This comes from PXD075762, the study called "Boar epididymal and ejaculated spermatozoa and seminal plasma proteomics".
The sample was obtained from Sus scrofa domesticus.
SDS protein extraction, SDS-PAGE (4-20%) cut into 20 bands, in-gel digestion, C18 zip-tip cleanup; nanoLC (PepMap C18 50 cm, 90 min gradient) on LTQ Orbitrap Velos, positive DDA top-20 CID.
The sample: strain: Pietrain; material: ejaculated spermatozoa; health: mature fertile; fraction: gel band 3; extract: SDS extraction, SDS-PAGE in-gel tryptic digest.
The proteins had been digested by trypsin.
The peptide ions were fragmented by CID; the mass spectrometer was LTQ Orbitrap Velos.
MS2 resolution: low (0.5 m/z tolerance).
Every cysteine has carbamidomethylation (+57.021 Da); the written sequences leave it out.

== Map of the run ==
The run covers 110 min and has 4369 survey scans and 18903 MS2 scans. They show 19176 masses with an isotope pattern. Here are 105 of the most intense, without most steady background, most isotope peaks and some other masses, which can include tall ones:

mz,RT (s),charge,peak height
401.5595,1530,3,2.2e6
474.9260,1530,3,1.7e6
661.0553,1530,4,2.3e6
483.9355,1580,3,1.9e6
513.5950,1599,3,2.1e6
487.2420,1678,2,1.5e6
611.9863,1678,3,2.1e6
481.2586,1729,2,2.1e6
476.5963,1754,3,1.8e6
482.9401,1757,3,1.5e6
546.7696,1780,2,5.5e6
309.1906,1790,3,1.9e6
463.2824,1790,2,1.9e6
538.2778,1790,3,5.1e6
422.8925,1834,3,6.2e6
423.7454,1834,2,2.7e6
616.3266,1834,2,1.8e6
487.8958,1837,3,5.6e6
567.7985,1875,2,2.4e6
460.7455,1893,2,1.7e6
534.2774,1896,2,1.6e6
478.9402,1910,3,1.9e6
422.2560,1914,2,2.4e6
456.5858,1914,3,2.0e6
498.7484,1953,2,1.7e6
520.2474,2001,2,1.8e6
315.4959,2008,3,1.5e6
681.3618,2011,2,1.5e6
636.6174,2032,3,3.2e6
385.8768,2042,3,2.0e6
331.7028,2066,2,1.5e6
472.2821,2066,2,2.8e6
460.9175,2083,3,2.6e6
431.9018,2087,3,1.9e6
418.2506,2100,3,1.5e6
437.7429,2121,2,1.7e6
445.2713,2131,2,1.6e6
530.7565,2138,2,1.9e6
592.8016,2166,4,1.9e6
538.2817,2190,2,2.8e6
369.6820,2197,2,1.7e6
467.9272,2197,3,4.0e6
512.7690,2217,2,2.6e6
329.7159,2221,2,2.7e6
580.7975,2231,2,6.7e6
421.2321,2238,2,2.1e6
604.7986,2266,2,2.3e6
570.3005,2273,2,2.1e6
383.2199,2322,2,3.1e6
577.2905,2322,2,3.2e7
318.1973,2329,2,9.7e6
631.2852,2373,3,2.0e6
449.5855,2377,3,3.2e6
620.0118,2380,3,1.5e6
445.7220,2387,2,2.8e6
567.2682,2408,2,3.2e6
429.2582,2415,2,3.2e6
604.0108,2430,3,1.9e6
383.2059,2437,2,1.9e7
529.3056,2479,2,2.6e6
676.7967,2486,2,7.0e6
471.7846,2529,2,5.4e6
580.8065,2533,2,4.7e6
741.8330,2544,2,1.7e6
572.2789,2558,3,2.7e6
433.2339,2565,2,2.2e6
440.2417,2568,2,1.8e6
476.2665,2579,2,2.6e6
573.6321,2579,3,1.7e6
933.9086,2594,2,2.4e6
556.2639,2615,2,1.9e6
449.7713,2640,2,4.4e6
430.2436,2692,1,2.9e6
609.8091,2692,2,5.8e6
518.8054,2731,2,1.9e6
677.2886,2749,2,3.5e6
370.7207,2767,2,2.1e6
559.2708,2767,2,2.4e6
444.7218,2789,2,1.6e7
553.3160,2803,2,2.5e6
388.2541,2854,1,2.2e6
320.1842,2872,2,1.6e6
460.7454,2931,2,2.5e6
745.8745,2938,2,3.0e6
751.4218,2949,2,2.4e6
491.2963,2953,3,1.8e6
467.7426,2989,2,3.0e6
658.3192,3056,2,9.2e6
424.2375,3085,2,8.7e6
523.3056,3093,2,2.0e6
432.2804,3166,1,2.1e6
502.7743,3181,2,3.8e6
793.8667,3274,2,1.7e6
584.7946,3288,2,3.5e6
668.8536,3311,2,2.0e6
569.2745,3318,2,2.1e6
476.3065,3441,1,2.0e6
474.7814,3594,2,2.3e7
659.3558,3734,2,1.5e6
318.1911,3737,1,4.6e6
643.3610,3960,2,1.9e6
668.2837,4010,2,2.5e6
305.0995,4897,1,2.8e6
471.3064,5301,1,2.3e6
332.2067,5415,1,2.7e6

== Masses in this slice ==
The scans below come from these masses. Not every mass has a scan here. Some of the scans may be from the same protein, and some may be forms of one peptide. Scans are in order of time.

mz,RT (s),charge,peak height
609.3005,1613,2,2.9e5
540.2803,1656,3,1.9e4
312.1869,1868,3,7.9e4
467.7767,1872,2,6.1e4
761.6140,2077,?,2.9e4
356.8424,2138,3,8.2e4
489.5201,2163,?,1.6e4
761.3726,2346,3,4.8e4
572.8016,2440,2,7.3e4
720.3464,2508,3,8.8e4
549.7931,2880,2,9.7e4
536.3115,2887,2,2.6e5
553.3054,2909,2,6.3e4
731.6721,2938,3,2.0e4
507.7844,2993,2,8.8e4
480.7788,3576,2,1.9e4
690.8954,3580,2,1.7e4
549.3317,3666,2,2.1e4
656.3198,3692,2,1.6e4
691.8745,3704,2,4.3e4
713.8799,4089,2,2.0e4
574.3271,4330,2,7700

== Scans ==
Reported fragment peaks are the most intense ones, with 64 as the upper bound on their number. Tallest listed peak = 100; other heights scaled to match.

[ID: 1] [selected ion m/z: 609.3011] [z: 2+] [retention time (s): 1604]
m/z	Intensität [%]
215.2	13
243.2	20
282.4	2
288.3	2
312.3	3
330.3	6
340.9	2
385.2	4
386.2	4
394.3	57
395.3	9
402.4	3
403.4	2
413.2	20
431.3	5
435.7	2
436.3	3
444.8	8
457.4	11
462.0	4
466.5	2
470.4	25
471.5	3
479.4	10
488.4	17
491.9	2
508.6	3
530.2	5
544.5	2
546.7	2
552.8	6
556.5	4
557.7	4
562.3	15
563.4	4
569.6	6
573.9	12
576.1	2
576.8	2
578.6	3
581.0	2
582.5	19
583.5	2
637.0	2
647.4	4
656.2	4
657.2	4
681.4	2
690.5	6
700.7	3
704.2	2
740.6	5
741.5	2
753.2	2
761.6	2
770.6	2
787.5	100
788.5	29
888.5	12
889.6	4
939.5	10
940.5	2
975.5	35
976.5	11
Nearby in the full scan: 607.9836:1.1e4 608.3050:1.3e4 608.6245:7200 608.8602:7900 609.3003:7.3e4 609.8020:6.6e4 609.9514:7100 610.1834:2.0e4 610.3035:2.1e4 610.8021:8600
Marked peaks:
| m/z | ion |
|---|---|
| 288.3 | y2 |
| 402.4 | y3 |
| 562.3 | y4 |
| 690.5 | y5 |
| 787.5 | y6 |
| 394.3 | y6++ |
| 888.5 | y7 |
| 444.8 | y7++ |
| 975.5 | y8 |
| 488.4 | y8++ |
| 552.8 | y9++ |
| 243.2 | b2 |
| 330.3 | b3 |
| 431.3 | b4 |
| 479.4 | y8-H2O++ |
| 312.3 | b3-H2O |
| 413.2 | b4-H2O |
| 215.2 | a2 |
| 563.4 | y4 13C |
| 788.5 | y6 13C |
| 889.6 | y7 13C |
| 976.5 | y8 13C |
Interpretation: LESTPQCNLR [99%]
Source protein: Glycoprotein 2 (GP2, A0A8D1DW76)

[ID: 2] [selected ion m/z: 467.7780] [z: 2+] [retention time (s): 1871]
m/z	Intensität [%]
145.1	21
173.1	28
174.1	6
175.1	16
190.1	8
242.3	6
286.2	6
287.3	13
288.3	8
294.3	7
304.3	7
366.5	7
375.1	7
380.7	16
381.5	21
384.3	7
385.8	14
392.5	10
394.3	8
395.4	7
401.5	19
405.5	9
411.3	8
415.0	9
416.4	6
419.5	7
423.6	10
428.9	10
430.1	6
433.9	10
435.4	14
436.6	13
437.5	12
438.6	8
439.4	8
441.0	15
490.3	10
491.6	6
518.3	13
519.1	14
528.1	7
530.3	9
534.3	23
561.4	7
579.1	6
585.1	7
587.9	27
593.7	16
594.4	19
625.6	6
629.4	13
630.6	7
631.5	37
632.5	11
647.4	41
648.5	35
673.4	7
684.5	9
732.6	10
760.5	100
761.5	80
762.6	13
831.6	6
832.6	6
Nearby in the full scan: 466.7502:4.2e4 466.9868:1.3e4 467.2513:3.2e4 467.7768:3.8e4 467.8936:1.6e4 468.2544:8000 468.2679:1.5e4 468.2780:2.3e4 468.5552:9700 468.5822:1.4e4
Marked peaks:
| m/z | ion |
|---|---|
| 175.1 | y1 |
| 288.3 | y2 |
| 401.5 | y3 |
| 530.3 | y4 |
| 631.5 | y5 |
| 394.3 | y6++ |
| 304.3 | b2 |
| 534.3 | b4 |
| 647.4 | b5 |
| 760.5 | b6 |
| 384.3 | y3-NH3 |
| 286.2 | b2-H2O |
| 287.3 | b2-NH3 |
| 629.4 | b5-H2O |
| 630.6 | b5-H2O 13C |
| 632.5 | y5 13C |
Interpretation: FRTELLR [99%]
Source protein: Actin like 9 (ACTL9, A0A4X1VLN3)

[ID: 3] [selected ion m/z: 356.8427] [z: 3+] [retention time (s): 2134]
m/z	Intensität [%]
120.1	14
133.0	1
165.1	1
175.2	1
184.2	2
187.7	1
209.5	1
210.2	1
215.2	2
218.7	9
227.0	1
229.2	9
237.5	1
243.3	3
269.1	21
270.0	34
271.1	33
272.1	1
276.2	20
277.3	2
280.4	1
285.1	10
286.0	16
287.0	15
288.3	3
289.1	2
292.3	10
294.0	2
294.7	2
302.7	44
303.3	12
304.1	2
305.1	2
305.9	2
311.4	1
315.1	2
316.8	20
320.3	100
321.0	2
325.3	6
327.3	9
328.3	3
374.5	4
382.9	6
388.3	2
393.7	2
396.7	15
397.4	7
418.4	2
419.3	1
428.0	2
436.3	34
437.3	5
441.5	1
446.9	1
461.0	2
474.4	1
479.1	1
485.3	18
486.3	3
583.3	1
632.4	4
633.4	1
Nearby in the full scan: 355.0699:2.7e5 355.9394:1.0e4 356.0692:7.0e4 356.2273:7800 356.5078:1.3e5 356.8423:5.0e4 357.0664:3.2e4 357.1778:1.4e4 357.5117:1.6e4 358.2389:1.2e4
Marked peaks: none made
Interpretation: none found

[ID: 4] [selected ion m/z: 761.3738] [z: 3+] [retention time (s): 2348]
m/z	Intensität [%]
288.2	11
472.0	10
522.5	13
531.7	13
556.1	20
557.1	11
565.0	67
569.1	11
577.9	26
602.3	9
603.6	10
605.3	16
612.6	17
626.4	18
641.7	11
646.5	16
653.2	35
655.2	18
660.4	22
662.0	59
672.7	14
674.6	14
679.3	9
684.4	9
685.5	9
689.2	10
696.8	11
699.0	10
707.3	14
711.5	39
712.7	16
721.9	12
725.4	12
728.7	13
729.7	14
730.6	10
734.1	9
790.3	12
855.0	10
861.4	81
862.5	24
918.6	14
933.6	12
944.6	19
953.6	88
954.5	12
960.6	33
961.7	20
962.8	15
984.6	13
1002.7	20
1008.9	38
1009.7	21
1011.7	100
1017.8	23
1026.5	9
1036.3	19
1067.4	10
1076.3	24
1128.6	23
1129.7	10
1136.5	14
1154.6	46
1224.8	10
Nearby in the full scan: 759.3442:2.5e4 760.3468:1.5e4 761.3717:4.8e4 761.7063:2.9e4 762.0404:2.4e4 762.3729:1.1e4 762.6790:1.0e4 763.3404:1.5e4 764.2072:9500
Marked peaks:
| m/z | ion |
|---|---|
| 288.2 | y2 |
| 660.4 | y5 |
| 861.4 | y7 |
| 960.6 | y8 |
| 1128.6 | y10 |
| 565.0 | y10++ |
| 672.7 | y12++ |
| 918.6 | y16++ |
| 1011.7 | y18++ |
| 1026.5 | b9 |
| 1154.6 | b10 |
| 577.9 | b10++ |
| 626.4 | b11++ |
| 662.0 | b12++ |
| 711.5 | b13++ |
| 933.6 | b17++ |
| 862.5 | y7 13C |
| 961.7 | y8 13C |
| 1129.7 | y10 13C |
Interpretation: IFVSEHPESQPAVNSNEEIR [99%]
Source protein: Fibrous sheath CABYR-binding protein (A0A8D1ARU7)

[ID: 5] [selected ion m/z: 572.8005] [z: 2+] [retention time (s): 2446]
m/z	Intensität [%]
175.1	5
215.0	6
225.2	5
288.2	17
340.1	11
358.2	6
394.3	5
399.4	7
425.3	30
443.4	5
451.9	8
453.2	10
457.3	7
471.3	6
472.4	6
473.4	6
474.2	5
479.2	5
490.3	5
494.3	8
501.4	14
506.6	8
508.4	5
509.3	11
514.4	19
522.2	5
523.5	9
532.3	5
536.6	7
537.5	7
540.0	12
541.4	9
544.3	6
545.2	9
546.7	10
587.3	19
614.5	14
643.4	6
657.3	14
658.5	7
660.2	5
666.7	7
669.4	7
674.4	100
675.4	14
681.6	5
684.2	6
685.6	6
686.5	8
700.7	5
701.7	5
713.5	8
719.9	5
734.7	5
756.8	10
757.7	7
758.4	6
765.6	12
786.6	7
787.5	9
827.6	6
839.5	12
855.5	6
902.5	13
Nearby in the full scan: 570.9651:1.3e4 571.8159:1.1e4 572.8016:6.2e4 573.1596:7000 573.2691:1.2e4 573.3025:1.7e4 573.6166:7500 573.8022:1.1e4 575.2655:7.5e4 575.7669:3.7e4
Marked peaks:
| m/z | ion |
|---|---|
| 175.1 | y1 |
| 288.2 | y2 |
| 587.3 | y5 |
| 674.4 | y6 |
| 787.5 | y7 |
| 902.5 | y8 |
| 358.2 | b3 |
| 471.3 | b4 |
| 657.3 | y6-NH3 |
| 225.2 | b2-H2O |
| 340.1 | b3-H2O |
| 453.2 | b4-H2O |
| 839.5 | b8-H2O |
| 658.5 | y6-NH3 13C |
| 675.4 | y6 13C |
Interpretation: ELDISNNAIR [99%]
Source protein: Leucine-rich repeat and death domain-containing protein 1 (LRRD1, A0A287A597)

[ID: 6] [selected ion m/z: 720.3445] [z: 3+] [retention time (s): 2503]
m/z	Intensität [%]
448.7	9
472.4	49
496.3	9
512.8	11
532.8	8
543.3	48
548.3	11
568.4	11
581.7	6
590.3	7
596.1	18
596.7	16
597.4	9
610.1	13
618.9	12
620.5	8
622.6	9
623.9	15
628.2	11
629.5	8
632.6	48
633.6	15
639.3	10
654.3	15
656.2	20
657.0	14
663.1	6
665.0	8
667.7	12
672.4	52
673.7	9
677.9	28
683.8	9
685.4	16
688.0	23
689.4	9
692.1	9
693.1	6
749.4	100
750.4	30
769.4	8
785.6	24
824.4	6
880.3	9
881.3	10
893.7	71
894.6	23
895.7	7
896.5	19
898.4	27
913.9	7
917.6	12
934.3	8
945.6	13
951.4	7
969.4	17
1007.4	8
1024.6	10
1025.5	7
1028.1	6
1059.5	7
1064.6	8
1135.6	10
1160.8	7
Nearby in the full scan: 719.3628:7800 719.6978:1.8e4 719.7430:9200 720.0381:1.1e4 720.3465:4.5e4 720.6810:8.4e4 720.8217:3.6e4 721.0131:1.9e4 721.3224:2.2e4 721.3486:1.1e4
Marked peaks:
| m/z | ion |
|---|---|
| 749.4 | y7 |
| 896.5 | y8 |
| 1024.6 | y10 |
| 512.8 | y10++ |
| 548.3 | y11++ |
| 628.2 | y18+++ |
| 917.6 | b8 |
| 1064.6 | b9 |
| 532.8 | b9++ |
| 1135.6 | b10 |
| 568.4 | b10++ |
| 596.7 | b11++ |
| 632.6 | b12++ |
| 913.9 | b17++ |
| 750.4 | y7 13C |
| 1025.5 | y10 13C |
Interpretation: YNTRPDAVFAGAM(+15.99)PTM(+15.99)ASVK [90%]
Source protein: Dpy-19 like 2 (A0A8D0V0L5)

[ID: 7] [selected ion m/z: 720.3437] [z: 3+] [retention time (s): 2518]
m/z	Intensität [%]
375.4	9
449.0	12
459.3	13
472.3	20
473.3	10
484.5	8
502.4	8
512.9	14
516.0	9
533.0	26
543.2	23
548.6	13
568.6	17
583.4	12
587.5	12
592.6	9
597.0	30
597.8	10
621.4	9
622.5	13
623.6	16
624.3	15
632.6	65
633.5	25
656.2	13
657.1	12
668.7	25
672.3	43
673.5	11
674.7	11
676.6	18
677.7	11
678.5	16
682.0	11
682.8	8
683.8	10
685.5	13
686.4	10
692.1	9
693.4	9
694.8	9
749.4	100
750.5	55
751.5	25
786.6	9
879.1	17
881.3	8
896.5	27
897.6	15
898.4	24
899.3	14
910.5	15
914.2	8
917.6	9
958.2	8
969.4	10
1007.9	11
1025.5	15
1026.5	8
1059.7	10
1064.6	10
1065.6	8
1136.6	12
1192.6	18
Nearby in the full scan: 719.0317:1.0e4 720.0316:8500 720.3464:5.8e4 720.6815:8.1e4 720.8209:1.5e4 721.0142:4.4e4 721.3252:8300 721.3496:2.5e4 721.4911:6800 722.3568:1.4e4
Same precursor as scan 6 and at about the same time. Shared peaks include scan 6's b10++, b11++, b12++, b17++, y7, y8, y10++ and y11++.
Marked peaks:
| m/z | ion |
|---|---|
| 749.4 | y7 |
| 375.4 | y7++ |
| 896.5 | y8 |
| 484.5 | y9++ |
| 512.9 | y10++ |
| 548.6 | y11++ |
| 917.6 | b8 |
| 459.3 | b8++ |
| 1064.6 | b9 |
| 533.0 | b9++ |
| 568.6 | b10++ |
| 1192.6 | b11 |
| 597.0 | b11++ |
| 632.6 | b12++ |
| 914.2 | b17++ |
| 750.5 | y7 13C |
| 897.6 | y8 13C |
| 1065.6 | b9 13C |
Interpretation: YNTRPDAVFAGAM(+15.99)PTM(+15.99)ASVK [90%]
Source protein: Dpy-19 like 2 (A0A8D0V0L5)

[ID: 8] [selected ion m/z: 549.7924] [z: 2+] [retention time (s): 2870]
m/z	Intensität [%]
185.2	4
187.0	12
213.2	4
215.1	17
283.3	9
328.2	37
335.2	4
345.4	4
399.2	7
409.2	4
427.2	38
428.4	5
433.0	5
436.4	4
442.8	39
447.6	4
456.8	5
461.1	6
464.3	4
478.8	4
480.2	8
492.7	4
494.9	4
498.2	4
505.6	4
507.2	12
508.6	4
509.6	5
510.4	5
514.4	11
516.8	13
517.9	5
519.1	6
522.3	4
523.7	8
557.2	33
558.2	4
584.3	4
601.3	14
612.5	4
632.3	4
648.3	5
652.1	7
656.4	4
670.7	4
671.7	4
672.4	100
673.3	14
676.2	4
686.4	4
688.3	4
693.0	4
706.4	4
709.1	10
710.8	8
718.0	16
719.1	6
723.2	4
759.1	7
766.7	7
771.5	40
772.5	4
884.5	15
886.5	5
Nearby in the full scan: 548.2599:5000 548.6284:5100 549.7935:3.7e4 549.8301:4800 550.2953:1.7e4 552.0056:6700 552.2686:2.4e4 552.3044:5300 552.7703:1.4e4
Marked peaks:
| m/z | ion |
|---|---|
| 345.4 | y3 |
| 557.2 | y5 |
| 672.4 | y6 |
| 771.5 | y7 |
| 884.5 | y8 |
| 442.8 | y8++ |
| 215.1 | b2 |
| 328.2 | b3 |
| 427.2 | b4 |
| 409.2 | b4-H2O |
| 187.0 | a2 |
| 514.4 | a5 |
| 428.4 | b4 13C |
| 558.2 | y5 13C |
| 673.3 | y6 13C |
| 772.5 | y7 13C |
Interpretation: DVLVDPDAVR [99%]
Source protein: F-box domain-containing protein (FBXW10B, A0A8D1RS82)

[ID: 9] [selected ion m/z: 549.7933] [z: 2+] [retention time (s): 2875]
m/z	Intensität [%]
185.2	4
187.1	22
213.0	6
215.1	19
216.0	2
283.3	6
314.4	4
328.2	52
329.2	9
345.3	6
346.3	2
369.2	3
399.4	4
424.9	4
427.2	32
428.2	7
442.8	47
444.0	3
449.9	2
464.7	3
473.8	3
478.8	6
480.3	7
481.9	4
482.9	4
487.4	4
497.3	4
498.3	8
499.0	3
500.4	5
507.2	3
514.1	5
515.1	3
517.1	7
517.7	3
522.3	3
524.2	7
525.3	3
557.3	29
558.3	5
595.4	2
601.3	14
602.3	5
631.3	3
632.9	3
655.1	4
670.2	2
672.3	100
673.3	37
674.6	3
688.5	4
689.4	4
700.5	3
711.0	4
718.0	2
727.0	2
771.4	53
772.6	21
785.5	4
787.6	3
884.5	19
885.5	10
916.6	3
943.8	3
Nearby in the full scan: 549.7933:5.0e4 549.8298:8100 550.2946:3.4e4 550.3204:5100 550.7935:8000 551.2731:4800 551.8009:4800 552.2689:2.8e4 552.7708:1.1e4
The same precursor as scan 8 and at about the same time. The peaks in common include that scan's b3, b4, y3, y5, y6, y7, y8 and y8++.
Marked peaks:
| m/z | ion |
|---|---|
| 345.3 | y3 |
| 557.3 | y5 |
| 672.3 | y6 |
| 771.4 | y7 |
| 884.5 | y8 |
| 442.8 | y8++ |
| 215.1 | b2 |
| 328.2 | b3 |
| 427.2 | b4 |
| 524.2 | b5-H2O |
| 187.1 | a2 |
| 399.4 | a4 |
| 428.2 | b4 13C |
| 558.3 | y5 13C |
| 673.3 | y6 13C |
| 772.6 | y7 13C |
| 885.5 | y8 13C |
Interpretation: DVLVDPDAVR [99%]
Source protein: F-box domain-containing protein (FBXW10B, A0A8D1RS82)

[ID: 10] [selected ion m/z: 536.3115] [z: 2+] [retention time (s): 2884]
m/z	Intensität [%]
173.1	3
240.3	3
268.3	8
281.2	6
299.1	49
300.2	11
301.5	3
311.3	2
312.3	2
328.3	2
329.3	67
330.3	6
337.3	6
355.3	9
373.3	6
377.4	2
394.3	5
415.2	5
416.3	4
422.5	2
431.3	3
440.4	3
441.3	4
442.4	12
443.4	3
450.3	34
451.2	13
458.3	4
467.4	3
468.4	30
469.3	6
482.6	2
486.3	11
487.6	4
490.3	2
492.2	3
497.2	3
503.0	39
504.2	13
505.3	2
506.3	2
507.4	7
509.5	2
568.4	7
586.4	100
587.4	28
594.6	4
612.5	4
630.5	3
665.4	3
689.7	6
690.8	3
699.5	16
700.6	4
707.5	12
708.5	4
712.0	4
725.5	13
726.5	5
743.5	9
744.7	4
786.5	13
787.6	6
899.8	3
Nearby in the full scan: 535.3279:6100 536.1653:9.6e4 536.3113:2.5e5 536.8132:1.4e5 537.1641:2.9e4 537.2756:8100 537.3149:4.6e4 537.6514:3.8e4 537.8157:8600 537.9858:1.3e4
Marked peaks:
| m/z | ion |
|---|---|
| 329.3 | y3 |
| 442.4 | y4 |
| 586.4 | y6 |
| 699.5 | y7 |
| 786.5 | y8 |
| 450.3 | y9++ |
| 173.1 | b2 |
| 373.3 | b4 |
| 486.3 | b5 |
| 630.5 | b7 |
| 743.5 | b8 |
| 311.3 | y3-H2O |
| 312.3 | y3-NH3 |
| 568.4 | y6-H2O |
| 268.3 | b3-H2O |
| 355.3 | b4-H2O |
| 468.4 | b5-H2O |
| 612.5 | b7-H2O |
| 725.5 | b8-H2O |
| 458.3 | a5 |
| 443.4 | y4 13C |
| 469.3 | b5-H2O 13C |
| 587.4 | y6 13C |
| 700.6 | y7 13C |
| 726.5 | b8-H2O 13C |
| 744.7 | b8 13C |
| 787.6 | y8 13C |
Interpretation: ATLSIGSIPGR [99%]
Source protein: Fibrous sheath CABYR-binding protein (A0A8D1ARU7)

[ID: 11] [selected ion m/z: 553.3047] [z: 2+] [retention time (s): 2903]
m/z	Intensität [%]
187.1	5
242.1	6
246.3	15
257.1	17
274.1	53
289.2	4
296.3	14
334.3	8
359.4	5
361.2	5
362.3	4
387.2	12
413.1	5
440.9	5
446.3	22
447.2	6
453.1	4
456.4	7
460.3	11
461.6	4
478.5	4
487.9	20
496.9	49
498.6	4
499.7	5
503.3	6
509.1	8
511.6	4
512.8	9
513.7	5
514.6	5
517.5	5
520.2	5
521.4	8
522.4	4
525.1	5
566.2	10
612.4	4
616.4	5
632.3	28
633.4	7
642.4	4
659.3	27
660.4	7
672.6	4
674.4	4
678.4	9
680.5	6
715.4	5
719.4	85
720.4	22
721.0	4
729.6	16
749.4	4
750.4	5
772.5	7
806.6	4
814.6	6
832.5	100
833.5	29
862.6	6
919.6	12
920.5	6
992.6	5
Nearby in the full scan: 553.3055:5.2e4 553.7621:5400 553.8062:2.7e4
Marked peaks:
| m/z | ion |
|---|---|
| 246.3 | y2 |
| 446.3 | y4 |
| 632.3 | y6 |
| 719.4 | y7 |
| 832.5 | y8 |
| 992.6 | y9 |
| 496.9 | y9++ |
| 274.1 | b2 |
| 387.2 | b3 |
| 487.9 | y9-H2O++ |
| 257.1 | b2-NH3 |
| 642.4 | b6-H2O |
| 447.2 | y4 13C |
| 633.4 | y6 13C |
| 720.4 | y7 13C |
| 833.5 | y8 13C |
Interpretation: ICLSSVSLAR [99%]
Source protein: Uncharacterized protein isoform X1 (A0A481DPY1)

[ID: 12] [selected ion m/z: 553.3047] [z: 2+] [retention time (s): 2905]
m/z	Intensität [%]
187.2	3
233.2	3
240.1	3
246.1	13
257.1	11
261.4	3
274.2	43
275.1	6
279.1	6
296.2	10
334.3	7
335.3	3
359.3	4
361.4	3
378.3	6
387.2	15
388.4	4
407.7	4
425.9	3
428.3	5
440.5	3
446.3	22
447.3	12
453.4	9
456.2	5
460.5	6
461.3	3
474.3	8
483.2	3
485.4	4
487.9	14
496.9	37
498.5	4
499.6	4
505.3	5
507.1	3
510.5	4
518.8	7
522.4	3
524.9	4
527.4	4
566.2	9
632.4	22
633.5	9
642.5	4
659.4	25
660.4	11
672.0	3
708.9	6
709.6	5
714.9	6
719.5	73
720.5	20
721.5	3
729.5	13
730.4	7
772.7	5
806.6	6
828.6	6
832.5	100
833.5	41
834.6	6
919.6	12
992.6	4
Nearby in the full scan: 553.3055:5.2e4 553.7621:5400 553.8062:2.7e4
Same precursor as scan 11 and at about the same time. Recurring here: that scan's b2, b3, y4, y6, y7, y8, y9 and y9++.
Marked peaks:
| m/z | ion |
|---|---|
| 446.3 | y4 |
| 632.4 | y6 |
| 719.5 | y7 |
| 832.5 | y8 |
| 992.6 | y9 |
| 496.9 | y9++ |
| 274.2 | b2 |
| 387.2 | b3 |
| 474.3 | b4 |
| 660.4 | b6 |
| 428.3 | y4-H2O |
| 527.4 | y5-H2O |
| 487.9 | y9-H2O++ |
| 456.2 | b4-H2O |
| 729.5 | b7-H2O |
| 246.1 | a2 or y2 |
| 388.4 | b3 13C |
| 633.5 | y6 13C |
| 720.5 | y7 13C |
| 730.4 | b7-H2O 13C |
| 833.5 | y8 13C |
Interpretation: ICLSSVSLAR [99%]
Source protein: Uncharacterized protein isoform X1 (A0A481DPY1)

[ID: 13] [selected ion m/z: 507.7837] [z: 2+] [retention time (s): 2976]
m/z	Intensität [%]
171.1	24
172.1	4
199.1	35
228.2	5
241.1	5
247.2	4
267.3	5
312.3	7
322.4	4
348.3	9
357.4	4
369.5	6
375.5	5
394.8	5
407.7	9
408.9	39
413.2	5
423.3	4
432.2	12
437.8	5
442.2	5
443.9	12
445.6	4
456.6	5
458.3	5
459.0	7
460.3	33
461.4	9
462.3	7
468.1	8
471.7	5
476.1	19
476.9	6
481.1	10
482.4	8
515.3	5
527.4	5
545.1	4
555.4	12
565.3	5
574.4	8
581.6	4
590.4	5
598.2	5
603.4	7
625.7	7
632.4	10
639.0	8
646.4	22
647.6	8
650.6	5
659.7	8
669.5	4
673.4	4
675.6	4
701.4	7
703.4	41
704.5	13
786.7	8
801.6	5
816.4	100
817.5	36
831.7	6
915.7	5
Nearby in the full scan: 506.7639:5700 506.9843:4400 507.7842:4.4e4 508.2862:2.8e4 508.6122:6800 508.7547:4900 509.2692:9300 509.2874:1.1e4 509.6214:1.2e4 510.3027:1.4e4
Marked peaks:
| m/z | ion |
|---|---|
| 460.3 | y4 |
| 646.4 | y5 |
| 703.4 | y6 |
| 816.4 | y7 |
| 408.9 | y7++ |
| 458.3 | y8++ |
| 199.1 | b2 |
| 312.3 | b3 |
| 555.4 | b5 |
| 442.2 | y4-H2O |
| 171.1 | a2 |
| 461.4 | y4 13C |
| 647.6 | y5 13C |
| 704.5 | y6 13C |
| 817.5 | y7 13C |
Interpretation: VVIGWPESK [99%]
Source protein: Fibrous sheath CABYR-binding protein (A0A8D1ARU7)

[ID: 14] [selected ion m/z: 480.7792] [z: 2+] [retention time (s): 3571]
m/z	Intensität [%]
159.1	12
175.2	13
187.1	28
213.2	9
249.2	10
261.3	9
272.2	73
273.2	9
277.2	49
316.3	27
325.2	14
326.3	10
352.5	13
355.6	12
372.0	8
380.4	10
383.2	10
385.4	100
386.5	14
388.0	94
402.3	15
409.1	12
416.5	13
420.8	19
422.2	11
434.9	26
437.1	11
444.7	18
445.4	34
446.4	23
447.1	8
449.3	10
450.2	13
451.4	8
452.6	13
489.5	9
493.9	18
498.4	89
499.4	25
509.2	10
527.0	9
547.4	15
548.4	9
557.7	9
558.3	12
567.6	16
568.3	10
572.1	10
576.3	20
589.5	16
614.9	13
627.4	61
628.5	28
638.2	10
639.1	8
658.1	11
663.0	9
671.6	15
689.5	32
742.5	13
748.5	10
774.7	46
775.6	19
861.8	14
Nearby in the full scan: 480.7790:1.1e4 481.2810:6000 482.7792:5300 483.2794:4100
Marked peaks:
| m/z | ion |
|---|---|
| 175.2 | y1 |
| 272.2 | y2 |
| 385.4 | y3 |
| 498.4 | y4 |
| 627.4 | y5 |
| 774.7 | y6 |
| 388.0 | y6++ |
| 187.1 | b2 |
| 576.3 | b5 |
| 689.5 | b6 |
| 316.3 | b3-H2O |
| 558.3 | b5-H2O |
| 159.1 | a2 |
| 386.5 | y3 13C |
| 499.4 | y4 13C |
| 628.5 | y5 13C |
| 775.6 | y6 13C |
Interpretation: VSFELLPR [99%]
Source protein: Cation channel sperm associated auxiliary subunit gamma (A0A4X1T8X9)

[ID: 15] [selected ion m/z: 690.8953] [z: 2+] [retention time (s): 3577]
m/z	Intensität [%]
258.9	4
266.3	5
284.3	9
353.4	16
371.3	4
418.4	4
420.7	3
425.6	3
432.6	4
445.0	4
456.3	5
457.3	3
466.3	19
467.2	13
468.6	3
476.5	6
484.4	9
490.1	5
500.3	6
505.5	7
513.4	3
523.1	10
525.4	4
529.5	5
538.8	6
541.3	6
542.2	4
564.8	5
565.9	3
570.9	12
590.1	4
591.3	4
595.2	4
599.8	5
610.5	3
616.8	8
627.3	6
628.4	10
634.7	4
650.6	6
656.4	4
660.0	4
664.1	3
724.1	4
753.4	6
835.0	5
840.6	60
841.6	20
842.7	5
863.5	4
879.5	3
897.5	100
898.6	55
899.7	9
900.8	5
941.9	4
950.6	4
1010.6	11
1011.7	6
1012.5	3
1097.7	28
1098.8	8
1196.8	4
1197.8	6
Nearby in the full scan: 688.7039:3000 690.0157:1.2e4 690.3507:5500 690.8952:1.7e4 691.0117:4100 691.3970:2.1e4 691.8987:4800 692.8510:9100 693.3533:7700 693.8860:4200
Marked peaks:
| m/z | ion |
|---|---|
| 500.3 | y4 |
| 628.4 | y5 |
| 840.6 | y7 |
| 897.5 | y8 |
| 1010.6 | y9 |
| 1097.7 | y10 |
| 1196.8 | y11 |
| 284.3 | b3 |
| 371.3 | b4 |
| 484.4 | b5 |
| 541.3 | b6 |
| 753.4 | b8 |
| 879.5 | y8-H2O |
| 266.3 | b3-H2O |
| 353.4 | b4-H2O |
| 466.3 | b5-H2O |
| 863.5 | b9-H2O |
| 456.3 | a5 |
| 513.4 | a6 |
| 841.6 | y7 13C |
| 898.6 | y8 13C |
| 1011.7 | y9 13C |
| 1098.8 | y10 13C |
Interpretation: SPVSIGPDQVLLR [99%]
Source protein: Phospholipid-transporting ATPase (A0A8D0WXW7)

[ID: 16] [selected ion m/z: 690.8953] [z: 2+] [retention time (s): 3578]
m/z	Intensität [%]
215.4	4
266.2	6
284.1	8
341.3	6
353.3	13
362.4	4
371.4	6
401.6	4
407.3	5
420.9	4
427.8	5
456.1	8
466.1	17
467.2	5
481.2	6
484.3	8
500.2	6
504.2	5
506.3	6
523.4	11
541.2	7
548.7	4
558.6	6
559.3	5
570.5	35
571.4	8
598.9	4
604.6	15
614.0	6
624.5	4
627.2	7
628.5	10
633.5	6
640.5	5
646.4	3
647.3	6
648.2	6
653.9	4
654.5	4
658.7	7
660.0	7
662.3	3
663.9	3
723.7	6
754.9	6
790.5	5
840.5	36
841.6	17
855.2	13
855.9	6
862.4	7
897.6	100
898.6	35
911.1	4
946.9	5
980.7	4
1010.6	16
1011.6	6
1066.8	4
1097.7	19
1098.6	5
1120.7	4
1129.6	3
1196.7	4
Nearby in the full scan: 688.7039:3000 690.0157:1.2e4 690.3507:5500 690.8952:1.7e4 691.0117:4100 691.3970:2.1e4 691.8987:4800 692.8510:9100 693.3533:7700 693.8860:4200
The same precursor as scan 15 and at about the same time. Recurring here: scan 15's b5, b6, y5, y7, y8, y9, y10 and y11.
Marked peaks:
| m/z | ion |
|---|---|
| 628.5 | y5 |
| 840.5 | y7 |
| 420.9 | y7++ |
| 897.6 | y8 |
| 1010.6 | y9 |
| 1097.7 | y10 |
| 1196.7 | y11 |
| 598.9 | y11++ |
| 284.1 | b3 |
| 484.3 | b5 |
| 541.2 | b6 |
| 266.2 | b3-H2O |
| 353.3 | b4-H2O |
| 466.1 | b5-H2O |
| 523.4 | b6-H2O |
| 467.2 | b5-H2O 13C |
| 841.6 | y7 13C |
| 898.6 | y8 13C |
| 1011.6 | y9 13C |
| 1098.6 | y10 13C |
Interpretation: SPVSIGPDQVLLR [99%]
Source protein: Phospholipid-transporting ATPase (A0A8D0WXW7)

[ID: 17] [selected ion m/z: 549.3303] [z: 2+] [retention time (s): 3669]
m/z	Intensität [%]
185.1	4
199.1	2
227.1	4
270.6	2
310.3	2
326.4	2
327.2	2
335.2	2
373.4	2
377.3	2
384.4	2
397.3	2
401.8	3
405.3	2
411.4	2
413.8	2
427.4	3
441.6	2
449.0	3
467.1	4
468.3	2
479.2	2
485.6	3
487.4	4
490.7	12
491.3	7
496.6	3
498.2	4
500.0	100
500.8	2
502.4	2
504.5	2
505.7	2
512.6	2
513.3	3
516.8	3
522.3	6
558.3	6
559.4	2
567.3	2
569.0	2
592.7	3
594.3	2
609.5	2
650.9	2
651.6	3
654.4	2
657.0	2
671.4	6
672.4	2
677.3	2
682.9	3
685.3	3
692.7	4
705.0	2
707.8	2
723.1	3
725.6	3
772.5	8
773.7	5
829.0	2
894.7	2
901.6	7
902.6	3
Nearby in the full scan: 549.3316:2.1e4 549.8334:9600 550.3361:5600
Marked peaks:
| m/z | ion |
|---|---|
| 373.4 | y3 |
| 487.4 | y4 |
| 671.4 | y6 |
| 772.5 | y7 |
| 901.6 | y8 |
| 500.0 | y9++ |
| 326.4 | b3 |
| 427.4 | b4 |
| 490.7 | y9-H2O++ |
| 522.3 | b5-H2O |
| 672.4 | y6 13C |
| 902.6 | y8 13C |
Interpretation: VPETIANLLK [99%]
Source protein: Phospholipid-transporting ATPase (A0A8D0WXW7)

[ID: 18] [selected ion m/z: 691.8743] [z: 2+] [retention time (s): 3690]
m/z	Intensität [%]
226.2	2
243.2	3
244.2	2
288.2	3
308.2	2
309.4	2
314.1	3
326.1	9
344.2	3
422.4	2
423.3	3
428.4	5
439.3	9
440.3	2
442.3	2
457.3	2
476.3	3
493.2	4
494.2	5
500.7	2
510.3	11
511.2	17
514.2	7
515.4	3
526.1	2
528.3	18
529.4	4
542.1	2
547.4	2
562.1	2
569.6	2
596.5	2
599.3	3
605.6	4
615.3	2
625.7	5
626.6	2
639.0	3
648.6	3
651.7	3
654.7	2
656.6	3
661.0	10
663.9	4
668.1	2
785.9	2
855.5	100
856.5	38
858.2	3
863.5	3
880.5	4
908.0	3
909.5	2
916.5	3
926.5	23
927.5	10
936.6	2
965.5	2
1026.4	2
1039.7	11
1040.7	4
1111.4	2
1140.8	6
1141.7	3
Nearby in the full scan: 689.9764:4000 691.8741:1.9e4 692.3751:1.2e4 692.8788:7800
Marked peaks:
| m/z | ion |
|---|---|
| 288.2 | y2 |
| 514.2 | y4 |
| 855.5 | y7 |
| 926.5 | y8 |
| 1039.7 | y9 |
| 1140.8 | y10 |
| 243.2 | b2 |
| 344.2 | b3 |
| 457.3 | b4 |
| 528.3 | b5 |
| 226.2 | b2-NH3 |
| 326.1 | b3-H2O |
| 439.3 | b4-H2O |
| 510.3 | b5-H2O |
| 511.2 | b5-NH3 |
| 529.4 | b5 13C |
| 856.5 | y7 13C |
| 927.5 | y8 13C |
| 1040.7 | y9 13C |
| 1141.7 | y10 13C |
Interpretation: NQTLAPPFPELR [99%]
Source protein: X-ray radiation resistance-associated protein 1 (XRRA1, A0A8D0QQ96)

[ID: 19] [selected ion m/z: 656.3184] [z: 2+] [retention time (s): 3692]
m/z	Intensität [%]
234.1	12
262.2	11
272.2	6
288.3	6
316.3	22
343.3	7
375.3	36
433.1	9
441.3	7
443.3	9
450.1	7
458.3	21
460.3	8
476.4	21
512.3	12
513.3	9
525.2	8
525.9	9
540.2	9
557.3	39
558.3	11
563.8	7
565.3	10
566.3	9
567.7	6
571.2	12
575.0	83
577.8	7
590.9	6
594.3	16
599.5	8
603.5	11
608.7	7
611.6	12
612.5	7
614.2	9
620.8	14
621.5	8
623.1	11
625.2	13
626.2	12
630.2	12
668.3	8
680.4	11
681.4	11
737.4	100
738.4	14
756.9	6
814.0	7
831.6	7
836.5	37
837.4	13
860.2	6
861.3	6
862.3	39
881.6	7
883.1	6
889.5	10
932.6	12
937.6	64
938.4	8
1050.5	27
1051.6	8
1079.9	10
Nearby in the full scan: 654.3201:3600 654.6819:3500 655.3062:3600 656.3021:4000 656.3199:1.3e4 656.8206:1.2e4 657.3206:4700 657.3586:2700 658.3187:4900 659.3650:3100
Marked peaks:
| m/z | ion |
|---|---|
| 565.3 | y4 |
| 680.4 | y5 |
| 737.4 | y6 |
| 836.5 | y7 |
| 937.6 | y8 |
| 1050.5 | y9 |
| 525.9 | y9++ |
| 599.5 | y10++ |
| 262.2 | b2 |
| 375.3 | b3 |
| 476.4 | b4 |
| 460.3 | y8-H2O++ |
| 458.3 | b4-H2O |
| 557.3 | b5-H2O |
| 234.1 | a2 |
| 738.4 | y6 13C |
| 837.4 | y7 13C |
| 938.4 | y8 13C |
| 1051.6 | y9 13C |
Interpretation: NFLTVGDW(+31.99)TAR [85%]; or none of these [15%]
Source protein: Dynein axonemal intermediate chain 2 (DNAI2, I3LLI7)

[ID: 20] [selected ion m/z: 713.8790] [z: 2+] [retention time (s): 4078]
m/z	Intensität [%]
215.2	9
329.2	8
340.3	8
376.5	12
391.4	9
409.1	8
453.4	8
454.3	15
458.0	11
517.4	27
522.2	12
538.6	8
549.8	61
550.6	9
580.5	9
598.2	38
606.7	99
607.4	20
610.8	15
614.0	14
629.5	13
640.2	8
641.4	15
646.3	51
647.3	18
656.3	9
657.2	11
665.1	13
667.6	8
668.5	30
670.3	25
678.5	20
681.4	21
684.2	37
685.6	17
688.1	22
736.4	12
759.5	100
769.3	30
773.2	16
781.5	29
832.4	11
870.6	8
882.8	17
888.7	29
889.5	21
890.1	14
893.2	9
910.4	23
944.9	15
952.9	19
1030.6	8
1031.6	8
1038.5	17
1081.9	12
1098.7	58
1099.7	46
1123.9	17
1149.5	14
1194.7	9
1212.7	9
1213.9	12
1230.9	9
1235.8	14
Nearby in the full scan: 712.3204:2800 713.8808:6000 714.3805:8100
Marked peaks:
| m/z | ion |
|---|---|
| 517.4 | y4 |
| 646.3 | y5 |
| 759.5 | y6 |
| 888.7 | y7 |
| 1098.7 | y9 |
| 549.8 | y9++ |
| 1212.7 | y10 |
| 606.7 | y10++ |
| 215.2 | b2 |
| 329.2 | b3 |
| 668.5 | b6 |
| 781.5 | b7 |
| 910.4 | b8 |
| 1038.5 | b9 |
| 629.5 | y5-NH3 |
| 870.6 | y7-H2O |
| 1194.7 | y10-H2O |
| 598.2 | y10-H2O++ |
| 409.1 | b4-NH3 |
| 522.2 | b5-NH3 |
| 1235.8 | b11-NH3 |
| 647.3 | y5 13C |
| 889.5 | y7 13C |
| 1099.7 | y9 13C |
Interpretation: DVNPLELEQTIR [99%]
Source protein: Dynein axonemal intermediate chain 2 (DNAI2, I3LLI7)

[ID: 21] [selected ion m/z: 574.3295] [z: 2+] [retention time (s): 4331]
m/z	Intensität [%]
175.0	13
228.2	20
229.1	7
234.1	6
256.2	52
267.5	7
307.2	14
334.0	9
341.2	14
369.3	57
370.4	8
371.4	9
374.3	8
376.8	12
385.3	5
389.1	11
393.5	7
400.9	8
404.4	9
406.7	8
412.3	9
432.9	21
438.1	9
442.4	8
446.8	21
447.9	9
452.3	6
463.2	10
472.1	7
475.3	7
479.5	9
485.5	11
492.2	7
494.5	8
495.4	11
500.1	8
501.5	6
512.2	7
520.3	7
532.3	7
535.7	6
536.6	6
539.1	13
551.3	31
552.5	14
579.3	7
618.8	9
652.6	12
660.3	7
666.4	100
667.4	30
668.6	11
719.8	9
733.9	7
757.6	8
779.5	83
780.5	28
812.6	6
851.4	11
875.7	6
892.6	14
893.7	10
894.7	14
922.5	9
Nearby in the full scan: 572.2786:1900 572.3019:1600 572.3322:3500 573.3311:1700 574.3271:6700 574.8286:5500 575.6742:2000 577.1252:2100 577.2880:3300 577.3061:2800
Marked peaks:
| m/z | ion |
|---|---|
| 175.0 | y1 |
| 492.2 | y4 |
| 579.3 | y5 |
| 666.4 | y6 |
| 334.0 | y6++ |
| 779.5 | y7 |
| 892.6 | y8 |
| 446.8 | y8++ |
| 256.2 | b2 |
| 369.3 | b3 |
| 757.6 | b7 |
| 374.3 | y3-NH3 |
| 475.3 | y4-NH3 |
| 551.3 | b5-H2O |
| 228.2 | a2 |
| 341.2 | a3 |
| 370.4 | b3 13C |
| 552.5 | b5-H2O 13C |
| 667.4 | y6 13C |
| 780.5 | y7 13C |
| 893.7 | y8 13C |
Interpretation: RVLLSSTESR [60%]; or none of these [40%]
Source protein: Protein phosphatase 1 regulatory subunit 21 (PPP1R21, A0A480EGQ0), if the peptide is right

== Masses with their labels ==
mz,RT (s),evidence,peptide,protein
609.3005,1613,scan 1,LESTPQCNLR,GP2
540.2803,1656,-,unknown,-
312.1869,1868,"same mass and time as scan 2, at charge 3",FRTELLR,ACTL9
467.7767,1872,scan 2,FRTELLR,ACTL9
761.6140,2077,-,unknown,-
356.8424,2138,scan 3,unknown,-
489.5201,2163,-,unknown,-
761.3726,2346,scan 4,IFVSEHPESQPAVNSNEEIR,Fibrous sheath CABYR-binding protein (A0A8D1ARU7)
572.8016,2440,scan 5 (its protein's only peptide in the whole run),ELDISNNAIR,LRRD1 (rests on one peptide)
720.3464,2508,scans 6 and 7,YNTRPDAVFAGAM(+15.99)PTM(+15.99)ASVK,Dpy-19 like 2 (A0A8D0V0L5)
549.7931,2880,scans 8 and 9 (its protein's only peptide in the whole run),DVLVDPDAVR,FBXW10B (rests on one peptide)
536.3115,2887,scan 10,ATLSIGSIPGR,Fibrous sheath CABYR-binding protein (A0A8D1ARU7)
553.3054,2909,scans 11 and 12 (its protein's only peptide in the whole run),ICLSSVSLAR,Uncharacterized protein isoform X1 (A0A481DPY1) (rests on one peptide)
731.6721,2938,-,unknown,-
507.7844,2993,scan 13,VVIGWPESK,Fibrous sheath CABYR-binding protein (A0A8D1ARU7)
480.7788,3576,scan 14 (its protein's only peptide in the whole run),VSFELLPR,Cation channel sperm associated auxiliary subunit gamma (A0A4X1T8X9) (rests on one peptide)
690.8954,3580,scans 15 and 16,SPVSIGPDQVLLR,Phospholipid-transporting ATPase (A0A8D0WXW7)
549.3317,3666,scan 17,VPETIANLLK,Phospholipid-transporting ATPase (A0A8D0WXW7)
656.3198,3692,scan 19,NFLTVGDW(+31.99)TAR,DNAI2
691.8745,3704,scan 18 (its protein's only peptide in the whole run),NQTLAPPFPELR,XRRA1 (rests on one peptide)
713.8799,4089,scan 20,DVNPLELEQTIR,DNAI2
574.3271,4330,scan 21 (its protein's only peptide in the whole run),RVLLSSTESR (uncertain),"PPP1R21, if the peptide is right (rests on one peptide)"

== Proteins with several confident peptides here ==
- Scans 4, 10 and 13: 3 peptides of Fibrous sheath CABYR-binding protein (A0A8D1ARU7). These scans cover residues 27-37, 159-167 and 179-198 of its 771 residues.
- Scans 15, 16 and 17: 2 peptides of Phospholipid-transporting ATPase (A0A8D0WXW7). These scans cover residues 220-232 and 632-641 of its 1122 residues.
- Scans 19 and 20: 2 peptides of Dynein axonemal intermediate chain 2 (DNAI2, I3LLI7). These scans cover residues 84-95 and 379-389 of its 607 residues.